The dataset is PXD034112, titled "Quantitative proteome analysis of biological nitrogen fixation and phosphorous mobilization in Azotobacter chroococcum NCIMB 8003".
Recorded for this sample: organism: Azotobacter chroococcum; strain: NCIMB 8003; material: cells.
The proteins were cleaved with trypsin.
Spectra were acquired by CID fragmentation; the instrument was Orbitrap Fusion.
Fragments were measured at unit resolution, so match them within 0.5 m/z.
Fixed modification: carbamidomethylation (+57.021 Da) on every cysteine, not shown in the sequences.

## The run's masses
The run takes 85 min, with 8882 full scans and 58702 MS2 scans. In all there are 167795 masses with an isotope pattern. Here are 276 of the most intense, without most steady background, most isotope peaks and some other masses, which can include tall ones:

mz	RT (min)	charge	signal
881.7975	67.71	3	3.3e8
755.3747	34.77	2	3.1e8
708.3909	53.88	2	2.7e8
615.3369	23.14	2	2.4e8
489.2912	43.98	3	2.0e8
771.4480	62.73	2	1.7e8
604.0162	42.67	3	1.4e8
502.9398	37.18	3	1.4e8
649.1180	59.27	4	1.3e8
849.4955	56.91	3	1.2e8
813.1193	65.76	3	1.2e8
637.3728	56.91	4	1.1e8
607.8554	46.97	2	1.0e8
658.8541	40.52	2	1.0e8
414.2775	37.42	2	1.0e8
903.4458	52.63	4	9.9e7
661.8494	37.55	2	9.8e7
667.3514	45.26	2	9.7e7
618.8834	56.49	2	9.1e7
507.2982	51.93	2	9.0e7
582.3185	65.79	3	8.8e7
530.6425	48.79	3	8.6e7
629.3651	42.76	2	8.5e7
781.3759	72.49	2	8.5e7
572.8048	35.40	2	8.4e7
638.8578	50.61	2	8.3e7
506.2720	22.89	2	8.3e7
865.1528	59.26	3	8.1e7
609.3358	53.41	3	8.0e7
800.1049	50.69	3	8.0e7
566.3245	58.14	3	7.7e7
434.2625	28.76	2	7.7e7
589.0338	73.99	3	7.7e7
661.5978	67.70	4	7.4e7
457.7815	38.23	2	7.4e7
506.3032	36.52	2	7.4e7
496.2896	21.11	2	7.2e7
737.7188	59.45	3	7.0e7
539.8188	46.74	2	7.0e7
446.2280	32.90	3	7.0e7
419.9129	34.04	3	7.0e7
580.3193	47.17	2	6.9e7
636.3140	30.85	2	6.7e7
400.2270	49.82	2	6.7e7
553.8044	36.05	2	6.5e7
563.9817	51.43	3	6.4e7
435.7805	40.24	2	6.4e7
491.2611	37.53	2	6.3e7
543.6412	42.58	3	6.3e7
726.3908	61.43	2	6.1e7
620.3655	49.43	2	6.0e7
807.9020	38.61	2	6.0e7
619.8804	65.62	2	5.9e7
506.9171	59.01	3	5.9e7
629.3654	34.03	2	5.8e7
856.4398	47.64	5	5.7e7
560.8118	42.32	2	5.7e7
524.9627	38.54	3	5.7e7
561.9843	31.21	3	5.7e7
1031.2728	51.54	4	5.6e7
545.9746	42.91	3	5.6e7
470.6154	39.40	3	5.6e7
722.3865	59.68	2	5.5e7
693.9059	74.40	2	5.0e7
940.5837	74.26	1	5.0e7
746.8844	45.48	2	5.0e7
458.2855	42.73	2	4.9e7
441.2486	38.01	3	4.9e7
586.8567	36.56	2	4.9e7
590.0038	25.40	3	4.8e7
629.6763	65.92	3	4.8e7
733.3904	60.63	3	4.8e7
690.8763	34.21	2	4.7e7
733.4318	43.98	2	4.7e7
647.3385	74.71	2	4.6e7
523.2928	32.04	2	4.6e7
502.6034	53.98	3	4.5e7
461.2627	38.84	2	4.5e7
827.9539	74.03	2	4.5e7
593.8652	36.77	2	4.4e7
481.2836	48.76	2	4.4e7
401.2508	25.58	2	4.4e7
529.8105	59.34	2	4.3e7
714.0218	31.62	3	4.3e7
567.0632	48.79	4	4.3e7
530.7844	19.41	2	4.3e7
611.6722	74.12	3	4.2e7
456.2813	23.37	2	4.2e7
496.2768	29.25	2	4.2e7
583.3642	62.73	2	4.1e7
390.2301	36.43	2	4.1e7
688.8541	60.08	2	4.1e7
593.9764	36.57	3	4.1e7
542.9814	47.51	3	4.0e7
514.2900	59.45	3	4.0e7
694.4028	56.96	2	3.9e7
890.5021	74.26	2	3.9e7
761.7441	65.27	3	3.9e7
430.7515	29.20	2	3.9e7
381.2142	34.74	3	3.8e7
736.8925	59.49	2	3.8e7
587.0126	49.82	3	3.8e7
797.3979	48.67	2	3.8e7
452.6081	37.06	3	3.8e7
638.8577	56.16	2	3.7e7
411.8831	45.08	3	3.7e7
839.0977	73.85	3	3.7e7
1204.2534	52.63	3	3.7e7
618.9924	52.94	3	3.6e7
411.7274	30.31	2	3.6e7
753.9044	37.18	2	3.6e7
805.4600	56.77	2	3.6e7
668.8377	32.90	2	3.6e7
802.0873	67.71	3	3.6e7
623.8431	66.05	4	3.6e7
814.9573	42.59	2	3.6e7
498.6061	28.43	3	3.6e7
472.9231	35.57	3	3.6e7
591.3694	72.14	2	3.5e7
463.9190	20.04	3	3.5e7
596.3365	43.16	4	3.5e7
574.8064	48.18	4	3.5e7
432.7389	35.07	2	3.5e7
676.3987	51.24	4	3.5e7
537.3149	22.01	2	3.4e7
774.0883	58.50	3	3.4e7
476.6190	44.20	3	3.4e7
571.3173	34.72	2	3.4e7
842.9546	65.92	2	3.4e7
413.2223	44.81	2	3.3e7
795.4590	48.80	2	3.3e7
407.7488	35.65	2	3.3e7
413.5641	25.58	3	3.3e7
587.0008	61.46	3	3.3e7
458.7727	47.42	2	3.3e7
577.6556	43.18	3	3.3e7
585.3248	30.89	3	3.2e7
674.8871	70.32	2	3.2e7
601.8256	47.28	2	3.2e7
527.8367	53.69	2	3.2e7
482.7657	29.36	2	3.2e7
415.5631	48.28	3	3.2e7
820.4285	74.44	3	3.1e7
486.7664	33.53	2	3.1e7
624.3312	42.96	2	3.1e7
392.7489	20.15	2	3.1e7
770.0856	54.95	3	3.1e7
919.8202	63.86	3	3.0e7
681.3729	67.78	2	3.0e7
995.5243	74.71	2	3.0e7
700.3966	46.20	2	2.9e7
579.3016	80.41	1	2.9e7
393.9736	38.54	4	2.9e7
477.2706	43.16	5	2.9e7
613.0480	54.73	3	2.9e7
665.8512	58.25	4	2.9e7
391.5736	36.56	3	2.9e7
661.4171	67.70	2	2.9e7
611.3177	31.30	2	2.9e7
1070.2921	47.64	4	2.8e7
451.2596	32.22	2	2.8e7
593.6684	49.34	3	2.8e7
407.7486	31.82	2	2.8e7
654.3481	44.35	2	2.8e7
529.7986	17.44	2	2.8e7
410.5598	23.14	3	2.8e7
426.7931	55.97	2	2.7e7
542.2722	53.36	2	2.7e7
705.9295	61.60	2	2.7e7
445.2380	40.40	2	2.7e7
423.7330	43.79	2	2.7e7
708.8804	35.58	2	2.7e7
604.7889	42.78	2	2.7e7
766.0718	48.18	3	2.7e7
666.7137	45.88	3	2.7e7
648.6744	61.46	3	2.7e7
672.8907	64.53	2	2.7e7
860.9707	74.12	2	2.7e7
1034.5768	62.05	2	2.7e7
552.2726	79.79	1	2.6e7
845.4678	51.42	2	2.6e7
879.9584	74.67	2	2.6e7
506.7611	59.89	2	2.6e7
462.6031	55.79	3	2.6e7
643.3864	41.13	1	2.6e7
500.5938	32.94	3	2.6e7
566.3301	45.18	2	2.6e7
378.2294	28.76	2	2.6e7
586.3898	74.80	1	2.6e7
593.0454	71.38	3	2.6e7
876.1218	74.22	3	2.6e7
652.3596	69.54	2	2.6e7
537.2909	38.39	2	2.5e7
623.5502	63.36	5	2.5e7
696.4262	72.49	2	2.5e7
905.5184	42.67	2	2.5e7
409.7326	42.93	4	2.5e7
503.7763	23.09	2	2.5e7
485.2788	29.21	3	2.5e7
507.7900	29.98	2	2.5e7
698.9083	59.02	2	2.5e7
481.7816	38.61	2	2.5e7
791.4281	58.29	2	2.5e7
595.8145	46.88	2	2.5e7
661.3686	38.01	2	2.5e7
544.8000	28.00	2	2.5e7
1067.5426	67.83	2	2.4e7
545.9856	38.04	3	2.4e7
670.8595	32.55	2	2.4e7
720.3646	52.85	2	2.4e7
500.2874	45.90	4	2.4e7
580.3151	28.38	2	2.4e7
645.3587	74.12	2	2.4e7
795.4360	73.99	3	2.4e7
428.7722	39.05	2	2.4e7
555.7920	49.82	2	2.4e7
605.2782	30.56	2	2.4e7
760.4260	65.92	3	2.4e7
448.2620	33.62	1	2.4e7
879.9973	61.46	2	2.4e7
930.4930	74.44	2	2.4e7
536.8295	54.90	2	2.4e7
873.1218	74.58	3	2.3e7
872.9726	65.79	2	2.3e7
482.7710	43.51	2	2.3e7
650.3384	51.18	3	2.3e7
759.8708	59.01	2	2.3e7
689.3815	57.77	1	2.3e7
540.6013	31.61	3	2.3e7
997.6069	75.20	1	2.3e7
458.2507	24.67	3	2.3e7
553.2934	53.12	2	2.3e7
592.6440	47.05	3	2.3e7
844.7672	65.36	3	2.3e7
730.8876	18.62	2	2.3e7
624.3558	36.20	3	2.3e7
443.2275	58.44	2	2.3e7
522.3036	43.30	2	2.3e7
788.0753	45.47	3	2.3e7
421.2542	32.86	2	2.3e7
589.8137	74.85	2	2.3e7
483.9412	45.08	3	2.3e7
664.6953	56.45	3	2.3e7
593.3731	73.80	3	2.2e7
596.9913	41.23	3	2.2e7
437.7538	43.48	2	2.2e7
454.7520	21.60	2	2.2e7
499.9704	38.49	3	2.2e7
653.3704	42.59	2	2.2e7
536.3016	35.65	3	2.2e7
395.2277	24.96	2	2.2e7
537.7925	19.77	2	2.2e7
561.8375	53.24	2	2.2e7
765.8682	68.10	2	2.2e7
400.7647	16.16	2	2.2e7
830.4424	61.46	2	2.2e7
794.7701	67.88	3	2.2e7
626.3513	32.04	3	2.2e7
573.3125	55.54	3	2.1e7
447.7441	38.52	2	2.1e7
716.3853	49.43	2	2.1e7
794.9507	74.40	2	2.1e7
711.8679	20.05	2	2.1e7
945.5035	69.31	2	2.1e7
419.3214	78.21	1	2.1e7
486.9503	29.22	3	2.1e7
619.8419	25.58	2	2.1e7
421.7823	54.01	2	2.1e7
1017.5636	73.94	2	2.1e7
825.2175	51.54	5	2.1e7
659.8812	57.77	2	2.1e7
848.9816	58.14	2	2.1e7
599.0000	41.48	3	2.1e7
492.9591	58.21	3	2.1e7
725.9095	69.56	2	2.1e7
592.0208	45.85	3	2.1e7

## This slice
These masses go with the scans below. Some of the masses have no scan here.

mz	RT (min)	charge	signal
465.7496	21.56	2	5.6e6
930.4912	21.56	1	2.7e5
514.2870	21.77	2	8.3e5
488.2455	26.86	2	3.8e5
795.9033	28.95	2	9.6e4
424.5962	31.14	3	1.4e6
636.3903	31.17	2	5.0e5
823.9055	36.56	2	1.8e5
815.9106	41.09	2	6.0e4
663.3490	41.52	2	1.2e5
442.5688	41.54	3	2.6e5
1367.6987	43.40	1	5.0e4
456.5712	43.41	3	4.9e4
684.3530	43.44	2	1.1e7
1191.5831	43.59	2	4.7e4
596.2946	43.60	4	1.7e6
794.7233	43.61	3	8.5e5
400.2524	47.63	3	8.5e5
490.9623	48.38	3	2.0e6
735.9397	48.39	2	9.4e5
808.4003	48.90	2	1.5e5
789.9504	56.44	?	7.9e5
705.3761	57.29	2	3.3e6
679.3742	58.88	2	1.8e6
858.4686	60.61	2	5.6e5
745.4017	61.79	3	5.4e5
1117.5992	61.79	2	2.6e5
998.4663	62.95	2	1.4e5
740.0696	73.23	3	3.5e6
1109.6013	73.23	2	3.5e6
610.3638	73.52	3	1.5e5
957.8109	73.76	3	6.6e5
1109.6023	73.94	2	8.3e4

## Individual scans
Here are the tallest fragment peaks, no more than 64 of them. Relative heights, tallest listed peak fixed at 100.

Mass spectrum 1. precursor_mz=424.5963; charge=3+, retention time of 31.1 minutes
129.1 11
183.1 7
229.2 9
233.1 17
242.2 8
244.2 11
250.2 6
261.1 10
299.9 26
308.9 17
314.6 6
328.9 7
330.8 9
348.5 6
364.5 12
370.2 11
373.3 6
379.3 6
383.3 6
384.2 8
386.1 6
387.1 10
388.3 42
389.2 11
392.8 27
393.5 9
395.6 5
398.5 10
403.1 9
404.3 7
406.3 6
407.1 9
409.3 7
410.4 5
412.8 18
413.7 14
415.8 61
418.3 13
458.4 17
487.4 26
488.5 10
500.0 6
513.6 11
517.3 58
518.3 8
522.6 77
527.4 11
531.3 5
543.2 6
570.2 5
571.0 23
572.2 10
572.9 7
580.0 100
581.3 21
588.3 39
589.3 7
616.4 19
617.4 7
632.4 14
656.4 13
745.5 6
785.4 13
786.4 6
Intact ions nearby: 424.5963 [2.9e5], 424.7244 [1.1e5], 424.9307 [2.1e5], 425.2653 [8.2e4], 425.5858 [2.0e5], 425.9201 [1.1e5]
Ranking:
- LDKAVEEVIKK 0.99
Identified fragments:
- b2, 229.2
- y4 2+, 244.2
- y5 2+, 308.9
- b6 2+, 328.9
- y6 2+, 373.3
- b7-H2O 2+, 384.2
- y3, 388.3
- y3 isotope, 389.2
- b7 2+, 393.5
- y8 2+, 458.4
- y4, 487.4
- y4 isotope, 488.5
- y9 2+, 522.6
- b5, 527.4
- y10 2+, 580.0
- y5, 616.4
- y5 isotope, 617.4
- b6, 656.4
- y6, 745.5
- b7, 785.4
- b7 isotope, 786.4

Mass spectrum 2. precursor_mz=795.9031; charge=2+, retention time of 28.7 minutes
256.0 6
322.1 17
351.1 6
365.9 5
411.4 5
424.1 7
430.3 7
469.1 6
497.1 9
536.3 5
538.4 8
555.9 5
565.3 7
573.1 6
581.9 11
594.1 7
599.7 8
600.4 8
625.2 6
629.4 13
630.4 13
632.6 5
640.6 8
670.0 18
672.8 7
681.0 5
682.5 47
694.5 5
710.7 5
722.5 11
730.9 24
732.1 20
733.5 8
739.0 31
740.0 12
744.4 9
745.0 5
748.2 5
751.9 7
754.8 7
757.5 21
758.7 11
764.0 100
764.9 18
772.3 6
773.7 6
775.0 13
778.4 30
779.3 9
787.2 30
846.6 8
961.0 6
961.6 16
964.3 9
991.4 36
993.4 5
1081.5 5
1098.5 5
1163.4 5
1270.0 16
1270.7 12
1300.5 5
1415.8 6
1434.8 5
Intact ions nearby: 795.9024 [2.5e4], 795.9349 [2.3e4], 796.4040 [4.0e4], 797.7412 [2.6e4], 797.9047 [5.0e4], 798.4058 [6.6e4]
Ranking:
- LLTTGNPEAEKDM[+15.9949]R 0.95
Identified fragments:
- y2, 322.1
- b4-H2O, 411.4
- y4, 565.3
- y10 2+, 581.9
- y12 2+, 682.5
- y5, 694.5
- y13 2+, 739.0
- y6-NH3, 748.2
- parent-H2O 2+, 787.2
- y8, 991.4

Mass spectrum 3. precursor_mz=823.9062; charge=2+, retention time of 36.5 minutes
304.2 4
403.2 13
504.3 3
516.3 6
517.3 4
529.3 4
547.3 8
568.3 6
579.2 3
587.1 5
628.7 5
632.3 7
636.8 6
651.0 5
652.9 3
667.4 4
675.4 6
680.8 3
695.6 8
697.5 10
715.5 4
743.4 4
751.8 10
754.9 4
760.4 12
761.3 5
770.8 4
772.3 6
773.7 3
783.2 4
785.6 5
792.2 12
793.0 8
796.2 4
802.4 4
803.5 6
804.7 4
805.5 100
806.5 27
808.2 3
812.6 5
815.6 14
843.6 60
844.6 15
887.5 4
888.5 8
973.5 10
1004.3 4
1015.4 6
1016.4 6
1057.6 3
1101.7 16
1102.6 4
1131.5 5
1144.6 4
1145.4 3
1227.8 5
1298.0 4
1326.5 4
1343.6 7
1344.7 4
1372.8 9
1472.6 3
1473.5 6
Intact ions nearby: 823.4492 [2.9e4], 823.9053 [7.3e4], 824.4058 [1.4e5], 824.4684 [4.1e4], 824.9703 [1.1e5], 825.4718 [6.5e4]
Ranking:
- M[+15.9949]LNQEQDQQLVER 0.99
Identified fragments:
- y2, 304.2
- y3, 403.2
- y4, 516.3
- b5, 632.3
- y10 2+, 636.8
- b6, 760.4
- b6 isotope, 761.3
- y6, 772.3
- y7, 887.5
- y8, 1015.4
- b9, 1131.5
- y9, 1144.6
- y9 isotope, 1145.4
- b11-NH3, 1326.5
- b11, 1343.6
- b11 isotope, 1344.7
- b12, 1472.6

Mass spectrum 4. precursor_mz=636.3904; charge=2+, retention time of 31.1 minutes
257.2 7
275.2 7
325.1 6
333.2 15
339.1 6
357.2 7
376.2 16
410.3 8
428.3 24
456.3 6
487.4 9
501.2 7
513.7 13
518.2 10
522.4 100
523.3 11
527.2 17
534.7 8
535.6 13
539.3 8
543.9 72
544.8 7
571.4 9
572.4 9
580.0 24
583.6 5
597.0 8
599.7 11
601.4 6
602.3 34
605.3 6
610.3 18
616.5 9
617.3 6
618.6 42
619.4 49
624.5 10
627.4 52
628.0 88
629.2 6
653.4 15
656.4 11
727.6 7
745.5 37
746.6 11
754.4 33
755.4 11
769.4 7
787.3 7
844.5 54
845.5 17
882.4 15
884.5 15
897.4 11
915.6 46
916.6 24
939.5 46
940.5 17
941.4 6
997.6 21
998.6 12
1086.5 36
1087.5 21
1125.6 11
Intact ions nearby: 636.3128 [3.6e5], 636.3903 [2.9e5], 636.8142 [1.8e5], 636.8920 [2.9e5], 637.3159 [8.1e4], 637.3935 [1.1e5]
The same neutral mass as scan 1, at another charge and at about the same time. Recurring here: that scan's b5, b6, y4, y5, y6, y9 2+ and y10 2+.
Ranking:
- LDKAVEEVIKK 0.99
Identified fragments:
- y2-H2O, 257.2
- y2, 275.2
- b3-H2O, 339.1
- b3, 357.2
- b4-H2O, 410.3
- b4, 428.3
- y4, 487.4
- y9 2+, 522.4
- b5, 527.2
- y10 2+, 580.0
- y5, 616.5
- parent-H2O 2+, 627.4
- b6, 656.4
- y6-H2O, 727.6
- y6, 745.5
- y6 isotope, 746.6
- y7, 844.5
- y7 isotope, 845.5
- b8, 884.5
- y8, 915.6
- y8 isotope, 916.6
- b9, 997.6
- b9 isotope, 998.6
- b10, 1125.6

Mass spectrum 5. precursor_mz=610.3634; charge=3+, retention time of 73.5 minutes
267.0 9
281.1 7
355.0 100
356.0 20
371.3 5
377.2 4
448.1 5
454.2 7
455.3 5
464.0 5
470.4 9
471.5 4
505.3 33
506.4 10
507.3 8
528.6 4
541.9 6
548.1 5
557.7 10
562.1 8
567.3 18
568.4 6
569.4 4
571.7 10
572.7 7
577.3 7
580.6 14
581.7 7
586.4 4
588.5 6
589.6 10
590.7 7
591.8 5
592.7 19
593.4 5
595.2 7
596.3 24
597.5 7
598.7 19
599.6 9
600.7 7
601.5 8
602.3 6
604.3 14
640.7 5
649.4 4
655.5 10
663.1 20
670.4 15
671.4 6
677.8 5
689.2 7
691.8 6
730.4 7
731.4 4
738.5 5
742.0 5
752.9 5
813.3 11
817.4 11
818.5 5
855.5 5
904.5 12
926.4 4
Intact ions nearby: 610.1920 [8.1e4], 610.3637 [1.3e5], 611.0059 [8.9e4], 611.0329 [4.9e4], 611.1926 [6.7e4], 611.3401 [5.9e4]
Ranking:
- SIKLDLPPFTLVGATTR 0.90
Identified fragments:
- y3, 377.2
- y4, 448.1
- y5, 505.3
- y11 2+, 580.6
- y6, 604.3
- b12 2+, 663.1
- b6, 670.4
- b6 isotope, 671.4

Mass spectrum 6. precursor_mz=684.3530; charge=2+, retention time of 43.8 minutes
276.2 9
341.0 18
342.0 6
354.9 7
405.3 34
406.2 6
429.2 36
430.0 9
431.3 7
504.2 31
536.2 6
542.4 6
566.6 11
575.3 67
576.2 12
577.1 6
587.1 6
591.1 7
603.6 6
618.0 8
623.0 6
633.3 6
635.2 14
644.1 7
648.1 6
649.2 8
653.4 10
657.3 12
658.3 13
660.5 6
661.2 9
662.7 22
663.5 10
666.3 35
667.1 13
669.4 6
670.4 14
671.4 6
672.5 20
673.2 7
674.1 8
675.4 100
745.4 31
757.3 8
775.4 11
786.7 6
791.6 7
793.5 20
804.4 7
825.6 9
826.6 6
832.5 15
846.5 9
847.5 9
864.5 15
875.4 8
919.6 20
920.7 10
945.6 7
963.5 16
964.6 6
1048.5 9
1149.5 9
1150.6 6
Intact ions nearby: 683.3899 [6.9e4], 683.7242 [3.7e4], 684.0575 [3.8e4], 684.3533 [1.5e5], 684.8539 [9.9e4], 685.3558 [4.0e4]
Ranking:
- AFTESSGIAVETR 0.99
Identified fragments:
- y2, 276.2
- y3, 405.3
- y3 isotope, 406.2
- y4, 504.2
- b5, 536.2
- y5, 575.3
- y5 isotope, 576.2
- y6-H2O, 670.4
- parent-H2O 2+, 675.4
- y7, 745.4
- b8-H2O, 775.4
- b8, 793.5
- y8, 832.5
- b9-H2O, 846.5
- b9, 864.5
- y9, 919.6
- y9 isotope, 920.7
- b10-H2O, 945.6
- b10, 963.5
- b10 isotope, 964.6
- y10, 1048.5
- y11, 1149.5
- y11 isotope, 1150.6

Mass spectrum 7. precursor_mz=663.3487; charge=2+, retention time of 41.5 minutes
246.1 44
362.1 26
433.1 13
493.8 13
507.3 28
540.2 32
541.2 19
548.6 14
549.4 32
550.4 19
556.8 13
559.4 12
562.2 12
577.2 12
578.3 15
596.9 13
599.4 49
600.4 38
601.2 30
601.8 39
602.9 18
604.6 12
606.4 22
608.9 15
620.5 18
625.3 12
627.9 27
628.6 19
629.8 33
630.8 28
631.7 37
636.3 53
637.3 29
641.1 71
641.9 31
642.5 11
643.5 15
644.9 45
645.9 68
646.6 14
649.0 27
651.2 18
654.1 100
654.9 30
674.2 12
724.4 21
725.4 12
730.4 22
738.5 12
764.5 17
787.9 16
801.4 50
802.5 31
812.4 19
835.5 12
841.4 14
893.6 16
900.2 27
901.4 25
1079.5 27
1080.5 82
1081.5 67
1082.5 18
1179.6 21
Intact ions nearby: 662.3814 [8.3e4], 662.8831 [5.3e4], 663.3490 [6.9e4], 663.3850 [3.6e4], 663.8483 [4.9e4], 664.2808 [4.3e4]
Ranking:
- FVDAEKGFADVK 0.90
Identified fragments:
- y2, 246.1
- b3, 362.1
- b4, 433.1
- y10 2+, 540.2
- b5, 562.2
- y6, 636.3
- y6 isotope, 637.3
- parent-H2O 2+, 654.1
- b7-NH3, 730.4
- y7, 764.5
- y8, 893.6
- y10, 1079.5
- b10, 1080.5
- b10 isotope, 1081.5
- b11, 1179.6

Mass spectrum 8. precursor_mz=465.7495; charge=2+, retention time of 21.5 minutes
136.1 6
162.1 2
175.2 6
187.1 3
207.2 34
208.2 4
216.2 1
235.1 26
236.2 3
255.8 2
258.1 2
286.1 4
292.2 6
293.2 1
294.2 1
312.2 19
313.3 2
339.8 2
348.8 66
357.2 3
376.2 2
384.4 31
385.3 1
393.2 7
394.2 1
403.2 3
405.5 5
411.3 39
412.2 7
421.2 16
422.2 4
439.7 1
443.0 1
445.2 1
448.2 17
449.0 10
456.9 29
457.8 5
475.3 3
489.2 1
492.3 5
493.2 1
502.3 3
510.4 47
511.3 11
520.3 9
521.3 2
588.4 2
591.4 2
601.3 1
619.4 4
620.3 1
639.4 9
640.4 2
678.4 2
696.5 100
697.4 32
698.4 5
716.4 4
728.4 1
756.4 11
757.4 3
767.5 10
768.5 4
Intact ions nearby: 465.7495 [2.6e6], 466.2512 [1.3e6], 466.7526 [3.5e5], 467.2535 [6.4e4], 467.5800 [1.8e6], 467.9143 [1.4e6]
Ranking:
- YAGEVVHR 0.99
Identified fragments:
- y1, 175.2
- a2, 207.2
- b2, 235.1
- b3, 292.2
- y2, 312.2
- y6 2+, 348.8
- y7 2+, 384.4
- b4-H2O, 403.2
- y3, 411.3
- y3 isotope, 412.2
- b4, 421.2
- b4 isotope, 422.2
- parent-H2O 2+, 456.9
- b5-H2O, 502.3
- y4, 510.4
- y4 isotope, 511.3
- b5, 520.3
- b5 isotope, 521.3
- a6, 591.4
- b6, 619.4
- b6 isotope, 620.3
- y5, 639.4
- y5 isotope, 640.4
- y6-H2O, 678.4
- y6, 696.5
- y6 isotope, 697.4
- b7, 756.4
- b7 isotope, 757.4
- y7, 767.5
- y7 isotope, 768.5

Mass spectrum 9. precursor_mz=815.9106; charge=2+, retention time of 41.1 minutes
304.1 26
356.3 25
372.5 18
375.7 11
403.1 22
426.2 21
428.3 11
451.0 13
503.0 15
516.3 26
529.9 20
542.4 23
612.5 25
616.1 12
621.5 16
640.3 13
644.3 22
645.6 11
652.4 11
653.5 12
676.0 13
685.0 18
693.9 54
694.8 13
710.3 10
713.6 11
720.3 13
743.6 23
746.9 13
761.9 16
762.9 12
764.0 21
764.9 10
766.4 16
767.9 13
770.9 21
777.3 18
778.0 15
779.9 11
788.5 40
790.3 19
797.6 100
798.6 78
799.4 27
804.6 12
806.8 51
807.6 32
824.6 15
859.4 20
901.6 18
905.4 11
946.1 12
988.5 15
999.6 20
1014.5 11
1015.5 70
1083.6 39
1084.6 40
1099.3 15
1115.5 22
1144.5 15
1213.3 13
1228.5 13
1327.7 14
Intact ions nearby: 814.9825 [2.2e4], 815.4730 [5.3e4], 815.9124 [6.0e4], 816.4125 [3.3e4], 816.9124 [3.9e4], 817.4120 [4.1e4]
Relative to scan 3, the neutral mass is about 15.99 Da lighter. Shared peaks include that scan's y2, y3, y4, y8 and y9. Shifted by that mass: that scan's b5 to 616.1, b9 to 1115.5, b11 to 1327.7.
Ranking:
- MLNQEQDQQLVER 0.99
Identified fragments:
- y2, 304.1
- y3, 403.1
- y4, 516.3
- b5, 616.1
- y5, 644.3
- y11 2+, 693.9
- parent-H2O 2+, 806.8
- b7, 859.4
- y8, 1015.5
- b9, 1115.5
- y9, 1144.5
- b10, 1228.5
- b11, 1327.7

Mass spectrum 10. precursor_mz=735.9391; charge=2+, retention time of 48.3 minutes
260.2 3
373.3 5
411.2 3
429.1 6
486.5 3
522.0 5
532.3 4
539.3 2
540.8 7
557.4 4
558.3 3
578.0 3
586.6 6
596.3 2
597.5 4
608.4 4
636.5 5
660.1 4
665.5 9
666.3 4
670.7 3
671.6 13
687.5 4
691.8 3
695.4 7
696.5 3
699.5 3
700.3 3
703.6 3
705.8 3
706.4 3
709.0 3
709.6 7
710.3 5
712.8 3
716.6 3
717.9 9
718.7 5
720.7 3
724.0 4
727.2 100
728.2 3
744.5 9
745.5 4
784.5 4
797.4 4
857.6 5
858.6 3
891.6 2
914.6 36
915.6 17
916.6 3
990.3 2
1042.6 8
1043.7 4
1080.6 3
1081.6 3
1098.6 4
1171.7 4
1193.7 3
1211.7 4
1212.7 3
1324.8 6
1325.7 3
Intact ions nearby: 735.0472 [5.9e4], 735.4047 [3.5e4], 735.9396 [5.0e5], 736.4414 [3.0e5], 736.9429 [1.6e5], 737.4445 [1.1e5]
Ranking:
- EGIEKGIGNSILIK 0.99
Identified fragments:
- y2, 260.2
- y3, 373.3
- b4-H2O, 411.2
- b4, 429.1
- y4, 486.5
- b5-H2O, 539.3
- b5, 557.4
- b6-H2O, 596.3
- y13 2+, 671.6
- y6, 687.5
- b7-NH3, 710.3
- parent-H2O 2+, 727.2
- y7, 744.5
- y7 isotope, 745.5
- b8, 784.5
- y8, 857.6
- y8 isotope, 858.6
- y9, 914.6
- y9 isotope, 915.6
- y10, 1042.6
- y10 isotope, 1043.7
- b11-H2O, 1080.6
- b11, 1098.6
- y11, 1171.7
- b12-H2O, 1193.7
- b12, 1211.7
- b12 isotope, 1212.7

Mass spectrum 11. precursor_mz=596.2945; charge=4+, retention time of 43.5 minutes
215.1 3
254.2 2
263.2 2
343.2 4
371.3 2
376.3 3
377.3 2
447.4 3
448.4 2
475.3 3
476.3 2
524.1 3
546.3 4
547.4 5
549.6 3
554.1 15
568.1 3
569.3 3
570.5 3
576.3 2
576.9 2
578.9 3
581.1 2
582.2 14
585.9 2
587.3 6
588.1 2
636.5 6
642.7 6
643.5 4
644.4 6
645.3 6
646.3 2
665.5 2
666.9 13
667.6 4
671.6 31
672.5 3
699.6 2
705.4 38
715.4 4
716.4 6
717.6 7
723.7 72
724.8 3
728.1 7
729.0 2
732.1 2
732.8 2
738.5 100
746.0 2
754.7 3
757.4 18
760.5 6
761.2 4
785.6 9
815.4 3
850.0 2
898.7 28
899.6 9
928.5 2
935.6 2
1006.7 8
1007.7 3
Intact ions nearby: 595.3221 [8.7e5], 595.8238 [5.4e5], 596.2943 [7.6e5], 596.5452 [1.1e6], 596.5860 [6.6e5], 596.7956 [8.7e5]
Ranking:
- LTGVSEPEDGLSEEEKGMYRR 0.90
Identified fragments:
- b2, 215.1
- b4, 371.3
- b6, 587.3
- b6 isotope, 588.1
- y17 3+, 671.6
- y19 3+, 723.7
- y20 3+, 757.4
- y13 2+, 785.6
- y14 2+, 850.0
- y15 2+, 898.7
- b9, 928.5
- y17 2+, 1006.7

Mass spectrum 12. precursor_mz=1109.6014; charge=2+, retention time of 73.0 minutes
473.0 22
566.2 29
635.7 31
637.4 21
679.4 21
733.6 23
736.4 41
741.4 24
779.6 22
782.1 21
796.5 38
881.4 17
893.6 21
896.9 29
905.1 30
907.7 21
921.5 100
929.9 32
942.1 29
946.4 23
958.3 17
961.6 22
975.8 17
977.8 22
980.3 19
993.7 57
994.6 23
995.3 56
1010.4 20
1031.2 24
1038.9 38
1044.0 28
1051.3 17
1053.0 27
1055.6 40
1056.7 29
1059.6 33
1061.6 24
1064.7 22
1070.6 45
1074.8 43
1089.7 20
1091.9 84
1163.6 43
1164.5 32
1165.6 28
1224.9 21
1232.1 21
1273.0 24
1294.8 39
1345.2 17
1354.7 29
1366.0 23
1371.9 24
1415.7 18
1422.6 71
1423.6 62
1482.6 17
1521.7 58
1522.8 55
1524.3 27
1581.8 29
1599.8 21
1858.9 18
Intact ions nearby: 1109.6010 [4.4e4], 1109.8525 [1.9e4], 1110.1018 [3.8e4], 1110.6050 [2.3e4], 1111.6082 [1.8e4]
Ranking:
- IINIGSVVGAMGNAGQVNYAAAK 0.99
Identified fragments:
- y6, 637.4
- b7-H2O, 679.4
- y7, 736.4
- b8, 796.5
- y9, 921.5
- y22-H2O 2+, 1044.0
- y22 2+, 1053.0
- b11, 1055.6
- b11 isotope, 1056.7
- y12, 1163.6
- y12 isotope, 1164.5
- y13, 1294.8
- b15, 1354.7
- y15, 1422.6
- y15 isotope, 1423.6
- y16, 1521.7
- y16 isotope, 1522.8
- b17, 1581.8
- b19, 1858.9

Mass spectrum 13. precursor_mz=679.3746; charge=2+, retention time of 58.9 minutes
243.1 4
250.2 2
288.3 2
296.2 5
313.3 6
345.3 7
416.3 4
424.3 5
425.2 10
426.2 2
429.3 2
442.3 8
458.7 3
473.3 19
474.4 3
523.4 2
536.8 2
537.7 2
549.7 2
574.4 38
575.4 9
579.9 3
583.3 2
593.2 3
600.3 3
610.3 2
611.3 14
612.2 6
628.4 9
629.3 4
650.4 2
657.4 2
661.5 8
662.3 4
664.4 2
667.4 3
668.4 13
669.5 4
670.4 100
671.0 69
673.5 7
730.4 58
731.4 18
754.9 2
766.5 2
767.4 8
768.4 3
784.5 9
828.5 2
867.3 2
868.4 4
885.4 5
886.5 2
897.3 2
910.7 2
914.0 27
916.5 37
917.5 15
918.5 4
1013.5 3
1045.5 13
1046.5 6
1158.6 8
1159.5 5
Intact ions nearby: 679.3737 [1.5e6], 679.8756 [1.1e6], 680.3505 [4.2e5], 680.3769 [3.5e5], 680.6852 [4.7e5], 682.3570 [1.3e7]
Ranking:
- QALEWGVTGAGLR 0.99
Identified fragments:
- y2, 288.3
- b3-NH3, 296.2
- b3, 313.3
- y3, 345.3
- y4, 416.3
- b4-H2O, 424.3
- b4-NH3, 425.2
- b4-NH3 isotope, 426.2
- b4, 442.3
- y5, 473.3
- y5 isotope, 474.4
- y6, 574.4
- y6 isotope, 575.4
- y11 2+, 579.9
- a5, 600.3
- b5-H2O, 610.3
- b5-NH3, 611.3
- b5-NH3 isotope, 612.2
- b5, 628.4
- b5 isotope, 629.3
- b6-H2O, 667.4
- b6-NH3, 668.4
- b6-NH3 isotope, 669.5
- parent-H2O 2+, 670.4
- y7, 673.5
- y8, 730.4
- y8 isotope, 731.4
- b7-H2O, 766.5
- b7-NH3, 767.4
- b7-NH3 isotope, 768.4
- b7, 784.5
- b8-NH3, 868.4
- b8, 885.4
- b8 isotope, 886.5
- y9, 916.5
- y9 isotope, 917.5
- b10, 1013.5
- y10, 1045.5
- y10 isotope, 1046.5
- y11, 1158.6
- y11 isotope, 1159.5

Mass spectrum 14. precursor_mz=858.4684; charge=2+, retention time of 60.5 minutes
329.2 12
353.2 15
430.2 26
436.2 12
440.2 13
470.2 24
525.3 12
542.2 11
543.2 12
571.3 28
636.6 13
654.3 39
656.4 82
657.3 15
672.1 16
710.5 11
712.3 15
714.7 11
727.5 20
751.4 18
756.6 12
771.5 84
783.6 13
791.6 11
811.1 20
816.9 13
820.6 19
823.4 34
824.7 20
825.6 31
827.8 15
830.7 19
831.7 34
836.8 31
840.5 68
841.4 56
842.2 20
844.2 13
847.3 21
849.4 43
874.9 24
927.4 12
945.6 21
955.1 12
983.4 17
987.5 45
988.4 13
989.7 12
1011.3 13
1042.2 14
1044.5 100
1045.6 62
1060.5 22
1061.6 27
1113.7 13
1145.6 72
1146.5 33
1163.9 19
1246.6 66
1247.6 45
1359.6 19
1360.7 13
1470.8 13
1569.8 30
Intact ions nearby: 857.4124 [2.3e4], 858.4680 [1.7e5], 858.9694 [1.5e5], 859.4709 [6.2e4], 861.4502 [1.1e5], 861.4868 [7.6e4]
Ranking:
- GVSLLTTGESDPELAVK 0.99
Identified fragments:
- a4, 329.2
- y4 or y8 2+, 430.2
- b5, 470.2
- b6, 571.3
- b7-H2O, 654.3
- y6, 656.4
- y6 isotope, 657.3
- y7, 771.5
- b9-H2O, 840.5
- parent-H2O 2+, 849.4
- b10-H2O, 927.4
- b10, 945.6
- y9, 987.5
- y9 isotope, 988.4
- y10, 1044.5
- y10 isotope, 1045.6
- b11, 1060.5
- y11, 1145.6
- y11 isotope, 1146.5
- y12, 1246.6
- y12 isotope, 1247.6
- y13, 1359.6
- y13 isotope, 1360.7
- b15, 1470.8
- b16, 1569.8

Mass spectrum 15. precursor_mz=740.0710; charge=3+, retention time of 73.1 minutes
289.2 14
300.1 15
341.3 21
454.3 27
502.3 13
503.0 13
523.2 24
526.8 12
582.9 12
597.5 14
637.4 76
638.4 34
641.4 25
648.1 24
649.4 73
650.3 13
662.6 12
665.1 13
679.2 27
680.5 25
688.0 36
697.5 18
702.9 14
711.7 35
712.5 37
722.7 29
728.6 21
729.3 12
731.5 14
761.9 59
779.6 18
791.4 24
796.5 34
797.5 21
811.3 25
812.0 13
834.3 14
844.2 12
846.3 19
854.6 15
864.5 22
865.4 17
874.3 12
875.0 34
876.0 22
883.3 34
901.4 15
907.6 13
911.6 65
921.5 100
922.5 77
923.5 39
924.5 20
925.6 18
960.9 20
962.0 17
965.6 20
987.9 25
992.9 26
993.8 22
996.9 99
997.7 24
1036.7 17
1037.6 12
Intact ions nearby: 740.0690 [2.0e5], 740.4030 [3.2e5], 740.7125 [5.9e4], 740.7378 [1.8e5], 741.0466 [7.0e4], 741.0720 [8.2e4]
The same neutral mass as scan 12, in a different charge state and at about the same time. Recurring here: scan 12's b8, y6 and y9.
Ranking:
- IINIGSVVGAMGNAGQVNYAAAK 0.99
Identified fragments:
- y3, 289.2
- b3, 341.3
- b4, 454.3
- y5, 523.2
- y6, 637.4
- y6 isotope, 638.4
- y13 2+, 648.1
- b14 2+, 649.4
- b7-NH3, 680.5
- b7, 697.5
- y15 2+, 711.7
- y16 2+, 761.9
- b17 2+, 791.4
- b8, 796.5
- b8 isotope, 797.5
- y17 2+, 811.3
- y18 2+, 854.6
- y8, 864.5
- y19 2+, 883.3
- b10-NH3, 907.6
- y9, 921.5
- b20 2+, 965.6
- y21 2+, 996.9
- b22 2+, 1036.7

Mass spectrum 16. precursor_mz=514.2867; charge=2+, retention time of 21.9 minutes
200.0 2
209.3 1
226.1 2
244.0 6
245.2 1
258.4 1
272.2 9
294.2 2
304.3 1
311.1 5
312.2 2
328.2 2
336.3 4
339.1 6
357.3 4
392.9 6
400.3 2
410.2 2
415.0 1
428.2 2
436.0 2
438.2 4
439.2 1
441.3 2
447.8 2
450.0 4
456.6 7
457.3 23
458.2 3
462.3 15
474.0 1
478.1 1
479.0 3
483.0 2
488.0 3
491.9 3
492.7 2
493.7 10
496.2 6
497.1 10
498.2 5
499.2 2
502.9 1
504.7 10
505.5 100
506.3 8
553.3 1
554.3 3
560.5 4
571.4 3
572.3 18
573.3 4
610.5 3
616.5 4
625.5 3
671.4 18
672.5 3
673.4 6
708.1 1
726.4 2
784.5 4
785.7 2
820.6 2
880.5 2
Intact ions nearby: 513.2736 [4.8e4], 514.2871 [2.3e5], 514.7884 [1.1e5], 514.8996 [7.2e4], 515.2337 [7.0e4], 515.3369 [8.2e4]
Ranking:
- ENIVDGKPR 0.99
Identified fragments:
- b2-H2O, 226.1
- b2, 244.0
- y2, 272.2
- y6 2+, 336.3
- b3-H2O, 339.1
- b3, 357.3
- y7 2+, 392.9
- b4-H2O, 438.2
- y4, 457.3
- y4 isotope, 458.2
- parent-H2O 2+, 505.5
- b5, 571.4
- y5, 572.3
- y5 isotope, 573.3
- y6, 671.4
- y6 isotope, 672.5
- y7, 784.5
- y7 isotope, 785.7

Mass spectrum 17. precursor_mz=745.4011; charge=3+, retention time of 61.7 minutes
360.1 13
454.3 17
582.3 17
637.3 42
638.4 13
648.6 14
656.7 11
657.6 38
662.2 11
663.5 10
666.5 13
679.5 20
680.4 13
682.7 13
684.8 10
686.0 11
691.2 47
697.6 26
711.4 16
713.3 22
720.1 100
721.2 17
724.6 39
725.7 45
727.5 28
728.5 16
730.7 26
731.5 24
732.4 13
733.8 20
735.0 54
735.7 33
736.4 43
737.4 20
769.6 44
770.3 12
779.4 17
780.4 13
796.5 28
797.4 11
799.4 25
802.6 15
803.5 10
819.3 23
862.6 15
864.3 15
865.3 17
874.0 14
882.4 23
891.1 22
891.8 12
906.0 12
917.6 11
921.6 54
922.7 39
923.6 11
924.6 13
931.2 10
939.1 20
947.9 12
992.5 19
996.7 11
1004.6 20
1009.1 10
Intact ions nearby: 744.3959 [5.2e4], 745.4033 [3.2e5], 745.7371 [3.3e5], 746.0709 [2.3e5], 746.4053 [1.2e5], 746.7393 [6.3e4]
Relative to scan 15, this peptide measures about 15.99 Da heavier. The peaks in common include scan 15's b4, b8, y6 and y9. Shifted by that mass, divided by the ion's charge: that scan's b14 2+ to 657.6, b17 2+ to 799.4, y15 2+ to 720.1, y16 2+ to 769.6, y18 2+ to 862.6.
Ranking:
- IINIGSVVGAM[+15.9949]GNAGQVNYAAAK 0.99
Identified fragments:
- b4, 454.3
- y12 2+, 582.3
- y6, 637.3
- y6 isotope, 638.4
- b14 2+, 657.6
- b15 2+, 686.0
- y14 2+, 691.2
- y15 2+, 720.1
- y7, 736.4
- y7 isotope, 737.4
- y16 2+, 769.6
- b8-NH3, 779.4
- b8, 796.5
- b8 isotope, 797.4
- b17 2+, 799.4
- y18 2+, 862.6
- y19 2+, 891.1
- y9, 921.6
- y9 isotope, 922.7
- b10, 924.6
- y10, 992.5
- y21 2+, 1004.6
- b21 2+, 1009.1

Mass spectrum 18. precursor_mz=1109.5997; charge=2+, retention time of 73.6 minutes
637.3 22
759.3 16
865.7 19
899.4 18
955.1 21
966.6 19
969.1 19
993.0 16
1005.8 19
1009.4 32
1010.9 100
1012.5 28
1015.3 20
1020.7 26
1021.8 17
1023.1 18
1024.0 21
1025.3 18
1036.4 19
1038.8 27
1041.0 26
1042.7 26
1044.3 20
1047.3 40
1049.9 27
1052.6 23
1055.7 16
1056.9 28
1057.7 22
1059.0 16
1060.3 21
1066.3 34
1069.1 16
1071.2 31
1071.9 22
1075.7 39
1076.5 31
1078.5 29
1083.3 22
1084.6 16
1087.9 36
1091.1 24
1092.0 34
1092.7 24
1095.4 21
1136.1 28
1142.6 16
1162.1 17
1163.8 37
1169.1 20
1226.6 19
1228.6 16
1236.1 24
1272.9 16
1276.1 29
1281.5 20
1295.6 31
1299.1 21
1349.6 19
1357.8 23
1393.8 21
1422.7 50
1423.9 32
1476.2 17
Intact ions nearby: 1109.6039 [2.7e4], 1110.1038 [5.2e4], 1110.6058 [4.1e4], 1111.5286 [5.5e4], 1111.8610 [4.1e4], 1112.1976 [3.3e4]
The same precursor as scan 12. The peaks in common include scan 12's b11, y6, y12 and y15.
Ranking:
- IINIGSVVGAMGNAGQVNYAAAK 0.60
Identified fragments:
- y6, 637.3
- b11, 1055.7
- y12, 1163.8
- b13, 1226.6
- y15, 1422.7
- y15 isotope, 1423.9

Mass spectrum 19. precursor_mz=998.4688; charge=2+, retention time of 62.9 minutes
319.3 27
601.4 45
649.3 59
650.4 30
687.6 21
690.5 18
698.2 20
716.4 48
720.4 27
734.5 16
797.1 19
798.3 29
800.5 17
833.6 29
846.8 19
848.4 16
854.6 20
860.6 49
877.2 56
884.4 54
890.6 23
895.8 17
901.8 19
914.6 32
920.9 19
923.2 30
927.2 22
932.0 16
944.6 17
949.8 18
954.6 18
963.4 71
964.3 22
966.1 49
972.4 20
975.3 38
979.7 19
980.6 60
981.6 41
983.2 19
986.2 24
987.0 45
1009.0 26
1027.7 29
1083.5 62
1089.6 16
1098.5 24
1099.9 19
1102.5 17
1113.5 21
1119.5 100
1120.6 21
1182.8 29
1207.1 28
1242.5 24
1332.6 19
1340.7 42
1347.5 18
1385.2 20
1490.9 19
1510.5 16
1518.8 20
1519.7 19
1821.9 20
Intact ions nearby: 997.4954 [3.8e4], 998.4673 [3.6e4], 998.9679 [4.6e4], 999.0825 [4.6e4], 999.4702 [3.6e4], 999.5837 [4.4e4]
Ranking:
- AYENWNVDNGLACGLSGR 0.99
Identified fragments:
- y3, 319.3
- y6, 649.3
- y6 isotope, 650.4
- y7, 720.4
- y8, 833.6
- b7, 877.2
- y9, 890.6
- y17 2+, 963.4
- b8-NH3, 975.3
- b9-NH3, 1089.6
- y11-NH3, 1102.5
- y11, 1119.5
- y11 isotope, 1120.6
- y13, 1332.6
- b12, 1347.5
- y14, 1518.8
- y14 isotope, 1519.7
- b17, 1821.9

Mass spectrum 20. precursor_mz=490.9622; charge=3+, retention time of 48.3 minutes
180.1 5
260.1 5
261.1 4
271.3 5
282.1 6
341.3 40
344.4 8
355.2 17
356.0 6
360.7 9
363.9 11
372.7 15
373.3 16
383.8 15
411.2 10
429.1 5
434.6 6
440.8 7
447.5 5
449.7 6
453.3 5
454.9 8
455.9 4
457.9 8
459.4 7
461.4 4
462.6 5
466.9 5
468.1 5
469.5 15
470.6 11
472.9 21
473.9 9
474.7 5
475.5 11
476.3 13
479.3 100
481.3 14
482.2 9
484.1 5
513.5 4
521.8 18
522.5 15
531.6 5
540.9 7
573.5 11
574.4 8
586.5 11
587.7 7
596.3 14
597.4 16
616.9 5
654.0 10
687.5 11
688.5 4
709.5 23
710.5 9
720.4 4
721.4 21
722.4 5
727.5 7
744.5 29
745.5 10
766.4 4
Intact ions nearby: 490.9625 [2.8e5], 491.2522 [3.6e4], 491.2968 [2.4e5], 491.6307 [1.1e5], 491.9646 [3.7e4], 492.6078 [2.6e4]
Same neutral mass as scan 10, at another charge and at about the same time. Recurring here: that scan's y2, y3, y6 and y7.
Ranking:
- EGIEKGIGNSILIK 0.99
Identified fragments:
- y2, 260.1
- y6 2+, 344.4
- y3-H2O or b7-H2O 2+, 355.2
- y7 2+, 372.7
- y3, 373.3
- b8-H2O 2+, 383.8
- b4-H2O, 411.2
- y9 2+, 457.9
- y10 2+, 521.8
- y5, 573.5
- y11 2+, 586.5
- b6-H2O, 596.3
- b12-H2O 2+ or b6-NH3, 597.4
- b13-H2O 2+, 654.0
- y6, 687.5
- y6 isotope, 688.5
- y7, 744.5
- y7 isotope, 745.5

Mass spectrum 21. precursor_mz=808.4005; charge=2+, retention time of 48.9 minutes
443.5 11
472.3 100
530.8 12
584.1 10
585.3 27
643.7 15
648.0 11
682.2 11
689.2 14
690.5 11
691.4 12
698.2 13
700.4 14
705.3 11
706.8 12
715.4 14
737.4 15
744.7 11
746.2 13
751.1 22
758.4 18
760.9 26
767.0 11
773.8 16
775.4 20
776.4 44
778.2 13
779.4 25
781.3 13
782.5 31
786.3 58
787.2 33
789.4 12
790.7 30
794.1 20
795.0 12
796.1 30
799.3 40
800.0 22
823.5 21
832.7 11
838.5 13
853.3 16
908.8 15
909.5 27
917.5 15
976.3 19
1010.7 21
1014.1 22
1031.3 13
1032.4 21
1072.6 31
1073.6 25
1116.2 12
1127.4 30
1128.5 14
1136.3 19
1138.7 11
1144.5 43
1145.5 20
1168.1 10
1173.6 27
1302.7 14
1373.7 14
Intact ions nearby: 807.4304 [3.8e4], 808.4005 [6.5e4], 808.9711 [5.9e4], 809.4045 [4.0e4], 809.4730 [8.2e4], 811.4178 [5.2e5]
Ranking: no peptide assigned

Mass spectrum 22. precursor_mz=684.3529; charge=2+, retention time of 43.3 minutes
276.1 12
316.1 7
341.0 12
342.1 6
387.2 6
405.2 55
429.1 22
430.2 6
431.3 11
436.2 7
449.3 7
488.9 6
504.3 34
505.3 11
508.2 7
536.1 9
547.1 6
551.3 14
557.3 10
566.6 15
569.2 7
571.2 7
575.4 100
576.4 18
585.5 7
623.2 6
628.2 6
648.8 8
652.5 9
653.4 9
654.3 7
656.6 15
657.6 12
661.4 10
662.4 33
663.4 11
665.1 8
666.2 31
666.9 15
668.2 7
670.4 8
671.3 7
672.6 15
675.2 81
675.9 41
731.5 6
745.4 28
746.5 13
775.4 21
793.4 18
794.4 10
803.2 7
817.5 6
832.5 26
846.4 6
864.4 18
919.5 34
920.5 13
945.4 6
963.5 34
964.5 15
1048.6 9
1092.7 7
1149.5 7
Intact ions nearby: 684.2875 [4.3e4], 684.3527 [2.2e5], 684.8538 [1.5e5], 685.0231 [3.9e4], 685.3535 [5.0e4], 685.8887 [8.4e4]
Same precursor as scan 6. Recurring here: scan 6's y3, y4, y5, y7, y8, y9, y10 and y11.
Ranking:
- AFTESSGIAVETR 0.99
Identified fragments:
- y2, 276.1
- y3-H2O, 387.2
- y3, 405.2
- b4-H2O, 431.3
- b4, 449.3
- y4, 504.3
- y4 isotope, 505.3
- a5, 508.2
- b5, 536.1
- y5-H2O, 557.3
- y5, 575.4
- y5 isotope, 576.4
- b6, 623.2
- y12 2+, 648.8
- parent-H2O 2+, 675.2
- y7, 745.4
- y7 isotope, 746.5
- b8-H2O, 775.4
- b8, 793.4
- b8 isotope, 794.4
- y8, 832.5
- b9-H2O, 846.4
- b9, 864.4
- y9, 919.5
- y9 isotope, 920.5
- b10, 963.5
- b10 isotope, 964.5
- y10, 1048.6
- y11, 1149.5

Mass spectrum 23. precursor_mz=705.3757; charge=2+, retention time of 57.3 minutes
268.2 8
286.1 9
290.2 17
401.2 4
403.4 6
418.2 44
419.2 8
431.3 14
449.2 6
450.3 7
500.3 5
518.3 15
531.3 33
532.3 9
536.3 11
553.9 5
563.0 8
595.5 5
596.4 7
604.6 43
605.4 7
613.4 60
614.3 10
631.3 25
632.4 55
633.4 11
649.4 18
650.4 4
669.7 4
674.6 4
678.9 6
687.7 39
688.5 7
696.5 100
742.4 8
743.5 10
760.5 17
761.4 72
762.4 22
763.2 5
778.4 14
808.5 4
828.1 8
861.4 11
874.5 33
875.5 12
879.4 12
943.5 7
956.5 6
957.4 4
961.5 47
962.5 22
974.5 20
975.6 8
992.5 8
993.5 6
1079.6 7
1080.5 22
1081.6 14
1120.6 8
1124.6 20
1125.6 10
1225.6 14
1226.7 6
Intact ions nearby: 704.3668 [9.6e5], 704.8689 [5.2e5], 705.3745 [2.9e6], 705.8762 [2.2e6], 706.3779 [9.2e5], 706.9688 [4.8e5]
Ranking:
- ALTYSLETLQDR 0.99
Identified fragments:
- b3-H2O, 268.2
- b3, 286.1
- y2, 290.2
- y3-NH3, 401.2
- y3, 418.2
- y3 isotope, 419.2
- b4-H2O, 431.3
- b4, 449.2
- b5-H2O, 518.3
- y4, 531.3
- y4 isotope, 532.3
- b5, 536.3
- y9 2+, 563.0
- y10-H2O 2+, 604.6
- y10 2+, 613.4
- b6-H2O, 631.3
- y5, 632.4
- y5 isotope, 633.4
- b6, 649.4
- b6 isotope, 650.4
- parent-H2O 2+, 696.5
- y6-H2O, 743.5
- b7-H2O, 760.5
- y6, 761.4
- y6 isotope, 762.4
- b7, 778.4
- b8-H2O, 861.4
- y7, 874.5
- y7 isotope, 875.5
- b8, 879.4
- y8-H2O, 943.5
- y8, 961.5
- y8 isotope, 962.5
- b9-H2O, 974.5
- b9, 992.5
- b9 isotope, 993.5
- b10, 1120.6
- y9, 1124.6
- y9 isotope, 1125.6
- y10, 1225.6
- y10 isotope, 1226.7

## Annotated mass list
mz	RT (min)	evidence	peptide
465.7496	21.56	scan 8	YAGEVVHR
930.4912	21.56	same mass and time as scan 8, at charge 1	YAGEVVHR
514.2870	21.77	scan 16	ENIVDGKPR
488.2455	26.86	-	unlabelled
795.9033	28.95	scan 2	LLTTGNPEAEKDM[+15.9949]R
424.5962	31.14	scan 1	LDKAVEEVIKK
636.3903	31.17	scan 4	LDKAVEEVIKK
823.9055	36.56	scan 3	M[+15.9949]LNQEQDQQLVER
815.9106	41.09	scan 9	MLNQEQDQQLVER
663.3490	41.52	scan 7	FVDAEKGFADVK
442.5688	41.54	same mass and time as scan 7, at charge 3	FVDAEKGFADVK
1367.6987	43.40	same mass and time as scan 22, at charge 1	AFTESSGIAVETR
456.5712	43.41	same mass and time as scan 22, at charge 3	AFTESSGIAVETR
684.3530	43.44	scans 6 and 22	AFTESSGIAVETR
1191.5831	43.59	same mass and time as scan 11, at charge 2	LTGVSEPEDGLSEEEKGMYRR
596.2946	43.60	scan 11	LTGVSEPEDGLSEEEKGMYRR
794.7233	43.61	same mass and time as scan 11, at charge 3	LTGVSEPEDGLSEEEKGMYRR
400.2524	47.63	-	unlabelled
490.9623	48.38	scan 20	EGIEKGIGNSILIK
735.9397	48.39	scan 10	EGIEKGIGNSILIK
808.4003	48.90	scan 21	unlabelled
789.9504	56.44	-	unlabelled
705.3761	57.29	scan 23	ALTYSLETLQDR
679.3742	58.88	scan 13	QALEWGVTGAGLR
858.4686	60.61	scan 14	GVSLLTTGESDPELAVK
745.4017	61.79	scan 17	IINIGSVVGAM[+15.9949]GNAGQVNYAAAK
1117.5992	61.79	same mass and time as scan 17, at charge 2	IINIGSVVGAM[+15.9949]GNAGQVNYAAAK
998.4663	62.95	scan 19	AYENWNVDNGLACGLSGR
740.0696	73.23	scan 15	IINIGSVVGAMGNAGQVNYAAAK
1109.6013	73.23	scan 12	IINIGSVVGAMGNAGQVNYAAAK
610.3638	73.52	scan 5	SIKLDLPPFTLVGATTR
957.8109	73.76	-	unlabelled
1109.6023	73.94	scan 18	IINIGSVVGAMGNAGQVNYAAAK (uncertain)